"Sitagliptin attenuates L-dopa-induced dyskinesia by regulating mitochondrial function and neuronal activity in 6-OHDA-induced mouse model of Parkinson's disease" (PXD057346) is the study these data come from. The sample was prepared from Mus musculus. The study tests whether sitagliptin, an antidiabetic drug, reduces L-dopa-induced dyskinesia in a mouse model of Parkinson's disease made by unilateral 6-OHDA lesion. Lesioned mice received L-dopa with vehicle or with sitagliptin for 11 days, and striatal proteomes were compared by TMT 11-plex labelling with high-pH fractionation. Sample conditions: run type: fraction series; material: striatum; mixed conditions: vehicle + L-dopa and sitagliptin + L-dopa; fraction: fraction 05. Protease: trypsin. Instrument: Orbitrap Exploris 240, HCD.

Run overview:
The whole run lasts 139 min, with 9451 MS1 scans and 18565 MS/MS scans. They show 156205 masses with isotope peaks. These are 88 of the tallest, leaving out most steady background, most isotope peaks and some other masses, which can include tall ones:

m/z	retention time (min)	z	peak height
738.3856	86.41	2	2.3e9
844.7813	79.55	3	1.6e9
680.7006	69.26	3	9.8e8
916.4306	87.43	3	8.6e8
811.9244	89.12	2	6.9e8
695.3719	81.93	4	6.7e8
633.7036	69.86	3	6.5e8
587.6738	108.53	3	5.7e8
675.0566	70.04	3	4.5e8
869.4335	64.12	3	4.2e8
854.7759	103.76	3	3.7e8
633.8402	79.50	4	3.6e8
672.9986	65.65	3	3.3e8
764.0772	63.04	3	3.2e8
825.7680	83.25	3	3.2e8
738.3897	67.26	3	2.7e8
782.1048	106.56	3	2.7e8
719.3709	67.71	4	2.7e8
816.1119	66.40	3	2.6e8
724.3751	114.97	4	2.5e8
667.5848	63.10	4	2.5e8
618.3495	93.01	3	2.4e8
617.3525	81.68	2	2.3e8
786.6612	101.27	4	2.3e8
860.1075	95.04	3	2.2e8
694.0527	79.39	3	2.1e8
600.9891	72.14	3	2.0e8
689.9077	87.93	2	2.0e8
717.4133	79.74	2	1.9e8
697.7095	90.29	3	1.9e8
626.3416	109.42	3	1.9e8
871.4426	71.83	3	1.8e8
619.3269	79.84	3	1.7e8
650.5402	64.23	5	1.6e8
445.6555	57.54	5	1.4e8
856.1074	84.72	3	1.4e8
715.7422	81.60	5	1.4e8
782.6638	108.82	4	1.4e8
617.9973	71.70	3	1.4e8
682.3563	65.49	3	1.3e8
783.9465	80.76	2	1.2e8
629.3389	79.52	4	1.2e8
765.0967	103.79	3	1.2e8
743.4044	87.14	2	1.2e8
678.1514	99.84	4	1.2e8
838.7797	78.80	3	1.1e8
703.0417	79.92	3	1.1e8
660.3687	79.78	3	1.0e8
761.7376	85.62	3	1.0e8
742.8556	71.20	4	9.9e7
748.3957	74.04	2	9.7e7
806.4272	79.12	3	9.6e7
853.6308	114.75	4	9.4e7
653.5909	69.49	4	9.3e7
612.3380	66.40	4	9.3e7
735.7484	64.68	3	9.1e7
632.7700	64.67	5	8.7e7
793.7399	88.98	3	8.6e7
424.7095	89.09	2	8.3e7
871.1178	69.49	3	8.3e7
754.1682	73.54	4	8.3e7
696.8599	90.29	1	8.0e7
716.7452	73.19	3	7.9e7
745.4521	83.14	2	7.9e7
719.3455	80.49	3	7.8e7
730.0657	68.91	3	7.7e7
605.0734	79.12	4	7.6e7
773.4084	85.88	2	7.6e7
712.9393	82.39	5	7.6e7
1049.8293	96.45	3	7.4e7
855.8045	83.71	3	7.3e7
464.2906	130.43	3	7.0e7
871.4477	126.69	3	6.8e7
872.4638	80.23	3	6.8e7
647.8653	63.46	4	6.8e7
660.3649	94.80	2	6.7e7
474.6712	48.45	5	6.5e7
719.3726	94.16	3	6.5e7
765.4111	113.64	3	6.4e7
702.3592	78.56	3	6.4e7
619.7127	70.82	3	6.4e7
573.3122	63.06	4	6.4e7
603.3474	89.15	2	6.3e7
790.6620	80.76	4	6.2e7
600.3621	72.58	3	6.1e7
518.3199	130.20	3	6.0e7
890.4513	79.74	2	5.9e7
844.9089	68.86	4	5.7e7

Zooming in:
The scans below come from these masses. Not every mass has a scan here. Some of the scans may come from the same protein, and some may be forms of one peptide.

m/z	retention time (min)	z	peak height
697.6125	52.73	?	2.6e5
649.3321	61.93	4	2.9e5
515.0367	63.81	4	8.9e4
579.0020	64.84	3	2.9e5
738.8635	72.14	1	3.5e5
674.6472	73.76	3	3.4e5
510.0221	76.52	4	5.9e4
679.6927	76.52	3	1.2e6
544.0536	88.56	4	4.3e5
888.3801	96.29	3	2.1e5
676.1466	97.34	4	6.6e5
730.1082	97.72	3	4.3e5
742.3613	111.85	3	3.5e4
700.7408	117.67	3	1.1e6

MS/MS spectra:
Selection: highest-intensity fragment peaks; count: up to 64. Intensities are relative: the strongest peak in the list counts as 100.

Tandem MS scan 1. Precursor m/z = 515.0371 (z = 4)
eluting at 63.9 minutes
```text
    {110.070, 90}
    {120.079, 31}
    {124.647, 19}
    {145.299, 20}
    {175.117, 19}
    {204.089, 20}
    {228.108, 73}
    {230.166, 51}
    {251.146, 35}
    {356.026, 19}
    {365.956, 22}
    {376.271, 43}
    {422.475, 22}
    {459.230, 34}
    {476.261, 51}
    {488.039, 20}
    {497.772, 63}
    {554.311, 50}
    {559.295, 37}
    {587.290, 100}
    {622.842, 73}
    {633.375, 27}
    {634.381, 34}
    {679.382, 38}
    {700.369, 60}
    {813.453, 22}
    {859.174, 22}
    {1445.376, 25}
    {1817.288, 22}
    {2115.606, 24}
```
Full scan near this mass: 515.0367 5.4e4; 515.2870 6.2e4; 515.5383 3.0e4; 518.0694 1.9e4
Best hit: (+229.16)-NN(+0.98)QLLHLAFREDK(+229.16) (60%); else (+229.16)-N(+0.98)NQLLHLAFREDK(+229.16) (35%)
Localization is not certain.
Protein: Protein rogdi homolog (Rogdi, Q3TDK6)
Peak annotations (first sequence): 110.070 -> Imm-H; 120.079 -> Imm-F; 230.166 -> tag ion; 251.146 -> int LH; 376.271 -> y1; 459.230 -> b2; 497.772 -> y6²⁺; 554.311 -> y7²⁺; 559.295 -> a3; 587.290 -> b3; 622.842 -> y8²⁺; 679.382 -> y9²⁺; 700.369 -> b4; 813.453 -> b5

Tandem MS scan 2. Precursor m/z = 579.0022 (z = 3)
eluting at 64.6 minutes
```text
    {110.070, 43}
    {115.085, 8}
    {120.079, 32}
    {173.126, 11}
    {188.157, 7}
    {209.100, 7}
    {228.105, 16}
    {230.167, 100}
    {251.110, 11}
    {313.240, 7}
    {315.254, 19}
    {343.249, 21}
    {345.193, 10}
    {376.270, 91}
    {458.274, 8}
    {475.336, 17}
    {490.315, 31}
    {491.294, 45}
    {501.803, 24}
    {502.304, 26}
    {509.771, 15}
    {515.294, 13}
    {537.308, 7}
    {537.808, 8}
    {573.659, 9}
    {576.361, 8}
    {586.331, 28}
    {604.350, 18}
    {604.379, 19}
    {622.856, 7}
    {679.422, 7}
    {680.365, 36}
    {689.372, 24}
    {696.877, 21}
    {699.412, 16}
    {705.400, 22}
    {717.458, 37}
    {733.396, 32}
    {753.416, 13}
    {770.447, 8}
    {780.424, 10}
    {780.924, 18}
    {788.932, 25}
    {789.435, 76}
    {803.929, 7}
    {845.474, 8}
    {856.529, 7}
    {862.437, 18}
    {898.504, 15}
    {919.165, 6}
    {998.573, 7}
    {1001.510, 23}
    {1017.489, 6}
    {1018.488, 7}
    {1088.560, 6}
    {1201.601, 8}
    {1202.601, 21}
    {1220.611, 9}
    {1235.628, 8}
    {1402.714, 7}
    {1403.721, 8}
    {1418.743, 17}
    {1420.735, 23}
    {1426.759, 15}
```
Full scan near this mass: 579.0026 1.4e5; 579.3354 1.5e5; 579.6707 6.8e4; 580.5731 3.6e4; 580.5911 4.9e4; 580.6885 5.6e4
Best hit: (+229.16)-LFNEERLIDK(+229.16) (99%)
Protein: WD repeat-containing protein 20 (Wdr20, Q3UWE6) (or a close relative)
Peak annotations: 120.079 -> Imm-F; 230.167 -> tag ion; 315.254 -> a1; 343.249 -> b1; 376.270 -> y1; 490.315 -> b2; 491.294 -> y2; 501.803 -> y6²⁺; 502.304 -> y6²⁺ iso1; 509.771 -> b6²⁺; 576.361 -> a3; 604.350 -> b3; 604.379 -> y3; 622.856 -> b8²⁺; 680.365 -> b9²⁺; 696.877 -> y9²⁺; 705.400 -> a4; 717.458 -> y4; 733.396 -> b4; 856.529 -> y5-NH3; 862.437 -> b5; 1001.510 -> b6-NH3

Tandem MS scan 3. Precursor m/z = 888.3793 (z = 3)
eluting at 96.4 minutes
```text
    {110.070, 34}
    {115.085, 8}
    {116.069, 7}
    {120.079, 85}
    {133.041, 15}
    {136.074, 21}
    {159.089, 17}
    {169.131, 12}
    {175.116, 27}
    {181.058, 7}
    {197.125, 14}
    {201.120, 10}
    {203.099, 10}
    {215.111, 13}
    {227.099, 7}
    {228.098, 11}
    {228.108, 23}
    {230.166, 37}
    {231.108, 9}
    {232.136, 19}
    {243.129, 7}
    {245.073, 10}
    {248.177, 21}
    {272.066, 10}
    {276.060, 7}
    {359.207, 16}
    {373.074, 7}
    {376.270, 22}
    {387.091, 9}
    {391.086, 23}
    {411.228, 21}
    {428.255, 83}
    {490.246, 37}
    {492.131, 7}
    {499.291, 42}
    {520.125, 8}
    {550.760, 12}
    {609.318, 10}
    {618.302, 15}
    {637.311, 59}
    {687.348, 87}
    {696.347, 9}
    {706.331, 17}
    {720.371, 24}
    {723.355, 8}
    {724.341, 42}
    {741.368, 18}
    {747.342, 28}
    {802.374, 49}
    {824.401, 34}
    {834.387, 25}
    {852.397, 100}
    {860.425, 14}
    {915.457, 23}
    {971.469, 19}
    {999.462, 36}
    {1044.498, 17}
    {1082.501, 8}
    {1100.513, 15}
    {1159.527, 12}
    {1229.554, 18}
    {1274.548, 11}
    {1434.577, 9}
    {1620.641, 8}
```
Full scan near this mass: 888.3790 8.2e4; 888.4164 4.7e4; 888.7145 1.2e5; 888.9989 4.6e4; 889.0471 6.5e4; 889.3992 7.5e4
Best hit: (+229.16)-EMFSQFTEC(+57.02)DDELDGMAPVGR (99%)
Protein: Dystonin (Dst, Q91ZU6)
Peak annotations: 120.079 -> Imm-F; 133.041 -> Imm-C(cam); 169.131 -> int PV-CO; 175.116 -> y1; 197.125 -> int PV; 215.111 -> y2-NH3; 230.166 -> tag ion; 232.136 -> y2; 243.129 -> int EL; 245.073 -> int DE; 276.060 -> int C(+57.02)D; 359.207 -> b1; 391.086 -> int C(+57.02)DD; 411.228 -> y4-NH3; 428.255 -> y4; 490.246 -> b2; 499.291 -> y5; 520.125 -> int EC(+57.02)DD; 609.318 -> a3; 637.311 -> b3; 687.348 -> y7; 696.347 -> a4; 706.331 -> b4-H2O; 724.341 -> b4; 802.374 -> y8; 824.401 -> a5; 834.387 -> b5-H2O; 852.397 -> b5; 915.457 -> y9; 971.469 -> a6; 999.462 -> b6; 1044.498 -> y10; 1082.501 -> b7-H2O; 1100.513 -> b7; 1159.527 -> y11; 1229.554 -> b8; 1274.548 -> y12; 1434.577 -> y13

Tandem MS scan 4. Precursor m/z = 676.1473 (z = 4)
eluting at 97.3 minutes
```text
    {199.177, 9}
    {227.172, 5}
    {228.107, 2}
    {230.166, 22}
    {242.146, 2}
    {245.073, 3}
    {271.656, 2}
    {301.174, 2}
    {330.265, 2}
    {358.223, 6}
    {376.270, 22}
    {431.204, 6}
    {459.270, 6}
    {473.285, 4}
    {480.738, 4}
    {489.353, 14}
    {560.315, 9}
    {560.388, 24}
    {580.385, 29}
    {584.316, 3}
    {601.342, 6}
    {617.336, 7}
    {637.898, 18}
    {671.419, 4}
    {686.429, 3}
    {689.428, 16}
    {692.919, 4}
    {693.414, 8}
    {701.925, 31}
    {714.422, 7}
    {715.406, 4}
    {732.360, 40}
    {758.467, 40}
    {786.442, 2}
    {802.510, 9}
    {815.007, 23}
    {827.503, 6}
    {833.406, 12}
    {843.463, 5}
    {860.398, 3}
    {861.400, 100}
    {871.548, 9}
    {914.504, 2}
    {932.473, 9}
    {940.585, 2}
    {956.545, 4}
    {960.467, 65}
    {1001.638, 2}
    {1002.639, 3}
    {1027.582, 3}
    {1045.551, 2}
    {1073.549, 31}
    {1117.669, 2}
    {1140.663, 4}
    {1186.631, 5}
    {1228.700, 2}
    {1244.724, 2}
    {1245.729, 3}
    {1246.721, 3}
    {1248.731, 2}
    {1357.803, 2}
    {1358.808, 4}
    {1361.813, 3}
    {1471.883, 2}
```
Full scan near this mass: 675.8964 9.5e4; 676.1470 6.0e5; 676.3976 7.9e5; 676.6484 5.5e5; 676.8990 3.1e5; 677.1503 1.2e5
Best hit: (+229.16)-QTTGDEVLIIQDK(+229.16)LEAIK(+229.16) (99%)
Protein: Dystonin (Dst, Q91ZU6)
Peak annotations: 199.177 -> int LI-CO; 227.172 -> int LI; 230.166 -> tag ion; 242.146 -> int IQ; 245.073 -> int DE; 358.223 -> b1; 376.270 -> y1; 459.270 -> b2; 473.285 -> int DK(+229.16); 489.353 -> y2; 560.315 -> b3; 560.388 -> y3; 580.385 -> y6²⁺; 601.342 -> int QDK(+229.16); 617.336 -> b4; 637.898 -> y7²⁺; 671.419 -> y4-H2O; 689.428 -> y4; 692.919 -> y8-H2O²⁺; 693.414 -> y8-NH3²⁺; 701.925 -> y8²⁺; 714.422 -> int IQDK(+229.16); 715.406 -> int DK(+229.16)LE; 732.360 -> b5; 758.467 -> y9²⁺; 802.510 -> y5; 815.007 -> y10²⁺; 833.406 -> a6; 861.400 -> b6; 871.548 -> y11²⁺; 932.473 -> a7; 960.467 -> b7; 1045.551 -> a8; 1073.549 -> b8; 1186.631 -> b9

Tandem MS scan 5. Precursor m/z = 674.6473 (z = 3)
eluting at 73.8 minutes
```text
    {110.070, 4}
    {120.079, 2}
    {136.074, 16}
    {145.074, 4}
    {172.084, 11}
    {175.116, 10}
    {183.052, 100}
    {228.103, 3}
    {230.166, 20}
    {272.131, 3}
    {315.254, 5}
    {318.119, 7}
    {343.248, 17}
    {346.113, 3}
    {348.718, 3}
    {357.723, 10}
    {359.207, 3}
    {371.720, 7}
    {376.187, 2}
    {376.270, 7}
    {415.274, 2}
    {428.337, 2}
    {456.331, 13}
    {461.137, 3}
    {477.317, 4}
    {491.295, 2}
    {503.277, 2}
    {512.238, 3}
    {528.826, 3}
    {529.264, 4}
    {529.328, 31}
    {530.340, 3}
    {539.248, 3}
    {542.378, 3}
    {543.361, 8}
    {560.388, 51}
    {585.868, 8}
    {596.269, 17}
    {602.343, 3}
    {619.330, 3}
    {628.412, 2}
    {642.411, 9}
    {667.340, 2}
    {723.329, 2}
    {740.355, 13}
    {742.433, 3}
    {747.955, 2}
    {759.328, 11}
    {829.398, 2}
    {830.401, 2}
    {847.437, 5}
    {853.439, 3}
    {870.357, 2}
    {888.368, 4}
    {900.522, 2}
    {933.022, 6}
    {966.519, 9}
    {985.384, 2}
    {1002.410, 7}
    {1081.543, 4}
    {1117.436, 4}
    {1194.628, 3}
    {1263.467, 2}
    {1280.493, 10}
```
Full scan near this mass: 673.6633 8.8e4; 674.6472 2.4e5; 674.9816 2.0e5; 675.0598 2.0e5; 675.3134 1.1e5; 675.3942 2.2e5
Best hit: unassigned

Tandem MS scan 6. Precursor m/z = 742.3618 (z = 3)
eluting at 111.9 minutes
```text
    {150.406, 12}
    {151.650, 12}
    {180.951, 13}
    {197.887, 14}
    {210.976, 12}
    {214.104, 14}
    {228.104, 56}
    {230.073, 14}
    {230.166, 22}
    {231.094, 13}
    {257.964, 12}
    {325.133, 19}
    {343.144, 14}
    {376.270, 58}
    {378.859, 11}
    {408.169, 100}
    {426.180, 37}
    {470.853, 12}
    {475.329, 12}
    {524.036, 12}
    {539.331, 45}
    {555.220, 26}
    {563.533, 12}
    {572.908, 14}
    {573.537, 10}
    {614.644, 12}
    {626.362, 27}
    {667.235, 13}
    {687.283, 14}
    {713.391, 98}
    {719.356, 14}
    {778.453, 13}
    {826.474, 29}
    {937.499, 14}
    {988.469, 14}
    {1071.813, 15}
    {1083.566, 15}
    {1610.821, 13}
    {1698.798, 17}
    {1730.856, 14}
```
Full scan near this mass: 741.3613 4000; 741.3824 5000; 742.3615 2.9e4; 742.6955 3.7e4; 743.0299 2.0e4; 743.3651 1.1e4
Best hit: unknown

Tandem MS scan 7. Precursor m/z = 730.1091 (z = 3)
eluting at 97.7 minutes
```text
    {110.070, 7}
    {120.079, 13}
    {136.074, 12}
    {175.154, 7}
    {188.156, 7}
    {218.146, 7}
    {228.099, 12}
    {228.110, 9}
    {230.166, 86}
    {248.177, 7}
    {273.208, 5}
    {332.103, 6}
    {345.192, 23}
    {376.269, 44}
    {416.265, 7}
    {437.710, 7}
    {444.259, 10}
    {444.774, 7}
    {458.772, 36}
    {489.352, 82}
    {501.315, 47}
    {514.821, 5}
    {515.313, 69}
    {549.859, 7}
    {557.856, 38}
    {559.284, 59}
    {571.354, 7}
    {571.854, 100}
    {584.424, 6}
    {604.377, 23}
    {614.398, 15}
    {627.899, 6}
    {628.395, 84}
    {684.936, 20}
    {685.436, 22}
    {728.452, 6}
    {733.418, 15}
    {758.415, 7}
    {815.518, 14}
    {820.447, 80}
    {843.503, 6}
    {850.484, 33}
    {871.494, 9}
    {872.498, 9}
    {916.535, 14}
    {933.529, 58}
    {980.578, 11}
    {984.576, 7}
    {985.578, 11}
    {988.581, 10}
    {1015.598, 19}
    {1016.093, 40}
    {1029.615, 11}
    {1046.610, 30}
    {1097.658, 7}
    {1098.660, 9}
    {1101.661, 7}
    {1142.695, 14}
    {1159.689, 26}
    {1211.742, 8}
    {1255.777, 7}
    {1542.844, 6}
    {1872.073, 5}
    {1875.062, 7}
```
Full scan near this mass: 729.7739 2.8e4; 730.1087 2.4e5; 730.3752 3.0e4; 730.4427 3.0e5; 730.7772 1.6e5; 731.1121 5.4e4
Best hit: (+229.16)-DVDK(+229.16)ILLISEDLK(+229.16) (99%)
Protein: Peptidyl-prolyl cis-trans isomerase D (Ppid, Q9CR16)
Peak annotations: 230.166 -> tag ion; 332.103 -> int SED; 345.192 -> b1; 376.269 -> y1; 416.265 -> a2; 444.259 -> b2; 458.772 -> b4²⁺; 489.352 -> y2; 515.313 -> b5²⁺; 559.284 -> b3; 571.854 -> b6²⁺; 584.424 -> int K(+229.16)IL; 604.377 -> y3; 628.395 -> b7²⁺; 684.936 -> b8²⁺; 685.436 -> int VDK(+229.16)I; 728.452 -> b9²⁺; 733.418 -> y4; 815.518 -> y10²⁺; 820.447 -> y5; 850.484 -> b11²⁺; 916.535 -> b4; 933.529 -> y6; 1029.615 -> b5; 1046.610 -> y7; 1142.695 -> b6; 1159.689 -> y8; 1255.777 -> b7

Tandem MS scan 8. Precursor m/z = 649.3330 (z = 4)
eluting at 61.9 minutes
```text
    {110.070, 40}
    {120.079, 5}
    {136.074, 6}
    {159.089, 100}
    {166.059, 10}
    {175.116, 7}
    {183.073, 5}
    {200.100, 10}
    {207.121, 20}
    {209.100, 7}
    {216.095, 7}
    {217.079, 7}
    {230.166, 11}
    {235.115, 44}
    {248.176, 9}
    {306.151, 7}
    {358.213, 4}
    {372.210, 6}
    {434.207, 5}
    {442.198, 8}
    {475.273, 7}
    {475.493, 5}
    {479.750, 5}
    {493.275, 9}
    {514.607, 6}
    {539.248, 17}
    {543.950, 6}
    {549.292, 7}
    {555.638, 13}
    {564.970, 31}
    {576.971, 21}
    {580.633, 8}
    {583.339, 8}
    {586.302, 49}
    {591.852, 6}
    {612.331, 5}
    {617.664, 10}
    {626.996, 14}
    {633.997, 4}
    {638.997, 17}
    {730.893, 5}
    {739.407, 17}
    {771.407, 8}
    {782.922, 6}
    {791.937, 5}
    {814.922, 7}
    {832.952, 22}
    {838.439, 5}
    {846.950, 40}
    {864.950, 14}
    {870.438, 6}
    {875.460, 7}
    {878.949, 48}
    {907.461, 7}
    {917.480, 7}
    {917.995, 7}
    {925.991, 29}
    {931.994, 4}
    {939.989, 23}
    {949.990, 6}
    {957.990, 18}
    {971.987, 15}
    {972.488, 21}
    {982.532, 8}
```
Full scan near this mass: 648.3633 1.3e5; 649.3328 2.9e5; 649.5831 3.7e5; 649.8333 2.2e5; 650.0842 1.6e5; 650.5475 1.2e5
Best hit: (+229.16)-RVEELLGRPM(+15.99)DSQWIPHAQS (90%)
Protein: Signal transducer and activator of transcription 5B (Stat5b, P42232)
Peak annotations: 110.070 -> Imm-H; 159.089 -> Imm-W; 216.095 -> y2-H2O; 217.079 -> y2-NH3; 230.166 -> tag ion; 306.151 -> int PHA; 372.210 -> b4²⁺; 434.207 -> int PHAQ; 442.198 -> y4; 514.607 -> b11³⁺; 539.248 -> y5; 583.339 -> b8-NH3²⁺; 586.302 -> b13³⁺; 591.852 -> b8²⁺; 771.407 -> b11²⁺; 814.922 -> b12²⁺; 870.438 -> b13-NH3²⁺; 878.949 -> b13²⁺; 971.987 -> b14²⁺; 972.488 -> b14²⁺ iso1

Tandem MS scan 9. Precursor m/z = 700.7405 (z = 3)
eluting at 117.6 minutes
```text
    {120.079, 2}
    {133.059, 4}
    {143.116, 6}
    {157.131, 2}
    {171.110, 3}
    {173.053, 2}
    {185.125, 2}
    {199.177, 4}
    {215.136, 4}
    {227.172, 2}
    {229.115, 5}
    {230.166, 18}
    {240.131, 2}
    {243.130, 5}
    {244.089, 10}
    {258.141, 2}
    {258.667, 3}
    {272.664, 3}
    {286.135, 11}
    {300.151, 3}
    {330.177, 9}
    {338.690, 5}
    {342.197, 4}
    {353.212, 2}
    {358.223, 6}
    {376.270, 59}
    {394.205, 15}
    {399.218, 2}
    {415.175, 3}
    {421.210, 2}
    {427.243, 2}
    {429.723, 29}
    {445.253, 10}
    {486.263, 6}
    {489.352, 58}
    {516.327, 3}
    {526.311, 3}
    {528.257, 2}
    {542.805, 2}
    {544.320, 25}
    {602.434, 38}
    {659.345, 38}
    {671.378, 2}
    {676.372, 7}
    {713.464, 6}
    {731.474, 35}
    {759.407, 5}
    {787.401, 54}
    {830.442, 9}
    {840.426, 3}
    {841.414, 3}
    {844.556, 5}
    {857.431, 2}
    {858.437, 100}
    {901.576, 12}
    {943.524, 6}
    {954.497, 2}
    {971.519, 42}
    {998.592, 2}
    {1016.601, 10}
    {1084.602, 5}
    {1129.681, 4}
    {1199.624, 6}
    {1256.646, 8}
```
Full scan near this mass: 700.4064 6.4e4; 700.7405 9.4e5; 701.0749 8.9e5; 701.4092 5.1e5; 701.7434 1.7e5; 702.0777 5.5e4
Best hit: (+229.16)-QSVDQALLN(+0.98)GLELLK(+229.16) (99%)
Protein: Dystonin (Dst, Q91ZU6)
Peak annotations: 143.116 -> int GL-CO; 157.131 -> int AL-CO; 171.110 -> int GL; 173.053 -> int N(+0.98)G; 185.125 -> int AL; 199.177 -> int LL-CO; 215.136 -> int LE-CO; 227.172 -> int LL; 229.115 -> int LN(+0.98); 230.166 -> tag ion; 243.130 -> int LE; 244.089 -> int DQ; 286.135 -> int LN(+0.98)G; 300.151 -> int GLE; 342.197 -> int LLN(+0.98); 358.223 -> b1; 376.270 -> y1; 399.218 -> int LLN(+0.98)G; 415.175 -> int N(+0.98)GLE; 427.243 -> b2-H2O; 445.253 -> b2; 489.352 -> y2; 516.327 -> a3; 526.311 -> b3-H2O; 544.320 -> b3; 602.434 -> y3; 659.345 -> b4; 713.464 -> y4-H2O; 731.474 -> y4; 759.407 -> a5; 787.401 -> b5; 830.442 -> a6; 840.426 -> b6-H2O; 841.414 -> b6-NH3; 844.556 -> y5; 858.437 -> b6; 901.576 -> y6; 943.524 -> a7; 954.497 -> b7-NH3; 971.519 -> b7; 998.592 -> y7-H2O; 1016.601 -> y7; 1084.602 -> b8; 1129.681 -> y8; 1199.624 -> b9; 1256.646 -> b10

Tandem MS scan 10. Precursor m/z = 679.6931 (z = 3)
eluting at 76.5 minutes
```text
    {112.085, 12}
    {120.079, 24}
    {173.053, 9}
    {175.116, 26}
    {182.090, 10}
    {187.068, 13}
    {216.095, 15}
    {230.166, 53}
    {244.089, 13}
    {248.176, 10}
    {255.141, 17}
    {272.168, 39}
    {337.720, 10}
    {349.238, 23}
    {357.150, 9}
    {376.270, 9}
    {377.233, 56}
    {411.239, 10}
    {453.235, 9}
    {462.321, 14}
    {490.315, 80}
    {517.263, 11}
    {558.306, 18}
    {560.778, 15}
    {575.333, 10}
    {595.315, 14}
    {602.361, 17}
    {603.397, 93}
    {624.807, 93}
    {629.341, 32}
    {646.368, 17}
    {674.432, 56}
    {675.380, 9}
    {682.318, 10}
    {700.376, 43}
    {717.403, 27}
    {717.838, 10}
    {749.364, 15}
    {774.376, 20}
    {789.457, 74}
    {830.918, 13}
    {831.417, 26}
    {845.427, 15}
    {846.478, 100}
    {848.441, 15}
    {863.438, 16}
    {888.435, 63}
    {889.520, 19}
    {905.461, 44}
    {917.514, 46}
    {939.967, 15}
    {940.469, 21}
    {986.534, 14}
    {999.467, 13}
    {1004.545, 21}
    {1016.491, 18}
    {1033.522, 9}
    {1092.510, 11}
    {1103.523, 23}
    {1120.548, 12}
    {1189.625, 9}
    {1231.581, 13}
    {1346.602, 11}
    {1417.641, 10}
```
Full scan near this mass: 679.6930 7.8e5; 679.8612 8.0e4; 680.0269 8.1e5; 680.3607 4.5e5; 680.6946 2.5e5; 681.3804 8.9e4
Best hit: (+229.16)-FILADGASQGMAAFRPR (99%)
Protein: Dystonin (Dst, Q91ZU6)
Peak annotations: 112.085 -> Imm-R-NH3; 120.079 -> Imm-F; 173.053 -> int DG; 175.116 -> y1; 187.068 -> int AD; 216.095 -> int SQ; 230.166 -> tag ion; 244.089 -> int ADG; 255.141 -> y2-NH3; 272.168 -> y2; 349.238 -> a1; 377.233 -> b1; 411.239 -> y3-NH3; 453.235 -> y8²⁺; 462.321 -> a2; 490.315 -> b2; 517.263 -> y9²⁺; 558.306 -> y4-NH3; 560.778 -> y10²⁺; 575.333 -> y4; 603.397 -> b3; 624.807 -> y12²⁺; 629.341 -> y5-NH3; 646.368 -> y5; 674.432 -> b4; 682.318 -> y13²⁺; 700.376 -> y6-NH3; 717.403 -> y6; 717.838 -> y14²⁺; 774.376 -> y15²⁺; 789.457 -> b5; 830.918 -> y16²⁺; 831.417 -> y7-NH3; 846.478 -> b6; 848.441 -> y7; 888.435 -> y8-NH3; 889.520 -> a7; 905.461 -> y8; 917.514 -> b7; 986.534 -> b8-H2O; 1004.545 -> b8; 1016.491 -> y9-NH3; 1033.522 -> y9; 1103.523 -> y10-NH3; 1120.548 -> y10; 1189.625 -> b10; 1231.581 -> y12-NH3; 1346.602 -> y13-NH3; 1417.641 -> y14-NH3

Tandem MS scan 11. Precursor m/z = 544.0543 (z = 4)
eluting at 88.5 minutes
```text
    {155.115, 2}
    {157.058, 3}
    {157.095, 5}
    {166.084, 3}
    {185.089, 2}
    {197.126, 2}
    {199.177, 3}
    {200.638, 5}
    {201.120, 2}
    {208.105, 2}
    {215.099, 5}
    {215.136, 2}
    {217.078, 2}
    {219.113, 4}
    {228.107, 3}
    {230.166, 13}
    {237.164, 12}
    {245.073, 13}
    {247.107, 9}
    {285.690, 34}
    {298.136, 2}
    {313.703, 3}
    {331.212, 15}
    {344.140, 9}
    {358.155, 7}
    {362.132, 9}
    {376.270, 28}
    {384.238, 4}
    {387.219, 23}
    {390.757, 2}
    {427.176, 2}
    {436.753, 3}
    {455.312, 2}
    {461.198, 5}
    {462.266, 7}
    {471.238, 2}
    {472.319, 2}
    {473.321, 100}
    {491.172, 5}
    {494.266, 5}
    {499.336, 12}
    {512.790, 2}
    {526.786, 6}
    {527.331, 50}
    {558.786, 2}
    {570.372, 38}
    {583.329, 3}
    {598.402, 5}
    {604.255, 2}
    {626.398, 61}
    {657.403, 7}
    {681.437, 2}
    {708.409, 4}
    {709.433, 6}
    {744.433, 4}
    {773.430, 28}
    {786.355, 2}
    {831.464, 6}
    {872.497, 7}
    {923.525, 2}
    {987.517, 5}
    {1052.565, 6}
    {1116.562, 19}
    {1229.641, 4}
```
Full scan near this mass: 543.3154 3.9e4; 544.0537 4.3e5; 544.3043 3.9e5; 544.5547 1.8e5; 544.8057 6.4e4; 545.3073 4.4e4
Best hit: (+229.16)-TPVVM(+15.99)VDEILSSSPPK(+229.16) (99%)
Protein: Sodium/potassium/calcium exchanger 4 (Slc24a4, Q8CGQ8)
Peak annotations: 157.095 -> int SP-CO; 185.089 -> int SP; 197.126 -> int PV; 201.120 -> int LS; 215.099 -> int VD; 217.078 -> int DE-CO; 219.113 -> int VM(+15.99)-CO; 230.166 -> tag ion; 237.164 -> y2²⁺; 245.073 -> int DE; 247.107 -> int VM(+15.99); 285.690 -> y3²⁺; 331.212 -> b1; 344.140 -> int VDE; 358.155 -> int DEI; 362.132 -> int M(+15.99)VD; 376.270 -> y1; 455.312 -> y2-H2O; 461.198 -> int VM(+15.99)VD; 471.238 -> int DEIL; 473.321 -> y2; 491.172 -> int M(+15.99)VDE; 499.336 -> a3; 527.331 -> b3; 570.372 -> y3; 598.402 -> a4; 626.398 -> b4; 657.403 -> y4; 709.433 -> b5-CH4SO; 744.433 -> y5; 773.430 -> b5; 831.464 -> y6; 872.497 -> b6; 923.525 -> b7-CH4SO; 987.517 -> b7; 1052.565 -> b8-CH4SO; 1116.562 -> b8; 1229.641 -> b9

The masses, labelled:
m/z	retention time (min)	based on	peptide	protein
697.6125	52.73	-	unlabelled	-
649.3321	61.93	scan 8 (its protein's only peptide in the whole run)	(+229.16)-RVEELLGRPM(+15.99)DSQWIPHAQS	Stat5b (rests on one peptide)
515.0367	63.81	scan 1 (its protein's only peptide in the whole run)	(+229.16)-NN(+0.98)QLLHLAFREDK(+229.16) (site uncertain)	Rogdi (rests on one peptide)
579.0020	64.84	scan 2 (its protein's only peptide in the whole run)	(+229.16)-LFNEERLIDK(+229.16)	Wdr20 (or a close relative) (rests on one peptide)
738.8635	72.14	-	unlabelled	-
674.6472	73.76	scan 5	unlabelled	-
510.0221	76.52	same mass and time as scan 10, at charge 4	(+229.16)-FILADGASQGMAAFRPR	Dst
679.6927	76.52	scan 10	(+229.16)-FILADGASQGMAAFRPR	Dst
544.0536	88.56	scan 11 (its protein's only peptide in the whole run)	(+229.16)-TPVVM(+15.99)VDEILSSSPPK(+229.16)	Slc24a4 (rests on one peptide)
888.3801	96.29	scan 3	(+229.16)-EMFSQFTEC(+57.02)DDELDGMAPVGR	Dst
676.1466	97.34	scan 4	(+229.16)-QTTGDEVLIIQDK(+229.16)LEAIK(+229.16)	Dst
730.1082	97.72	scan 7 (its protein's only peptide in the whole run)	(+229.16)-DVDK(+229.16)ILLISEDLK(+229.16)	Ppid (rests on one peptide)
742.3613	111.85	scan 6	unlabelled	-
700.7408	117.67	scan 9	(+229.16)-QSVDQALLN(+0.98)GLELLK(+229.16)	Dst

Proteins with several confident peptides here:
- Scans 3, 4, 9 and 10: 4 peptides of Dystonin (Dst, Q91ZU6). These scans cover residues 5113-5133, 5487-5519 and 7210-7226 of its 7393 residues.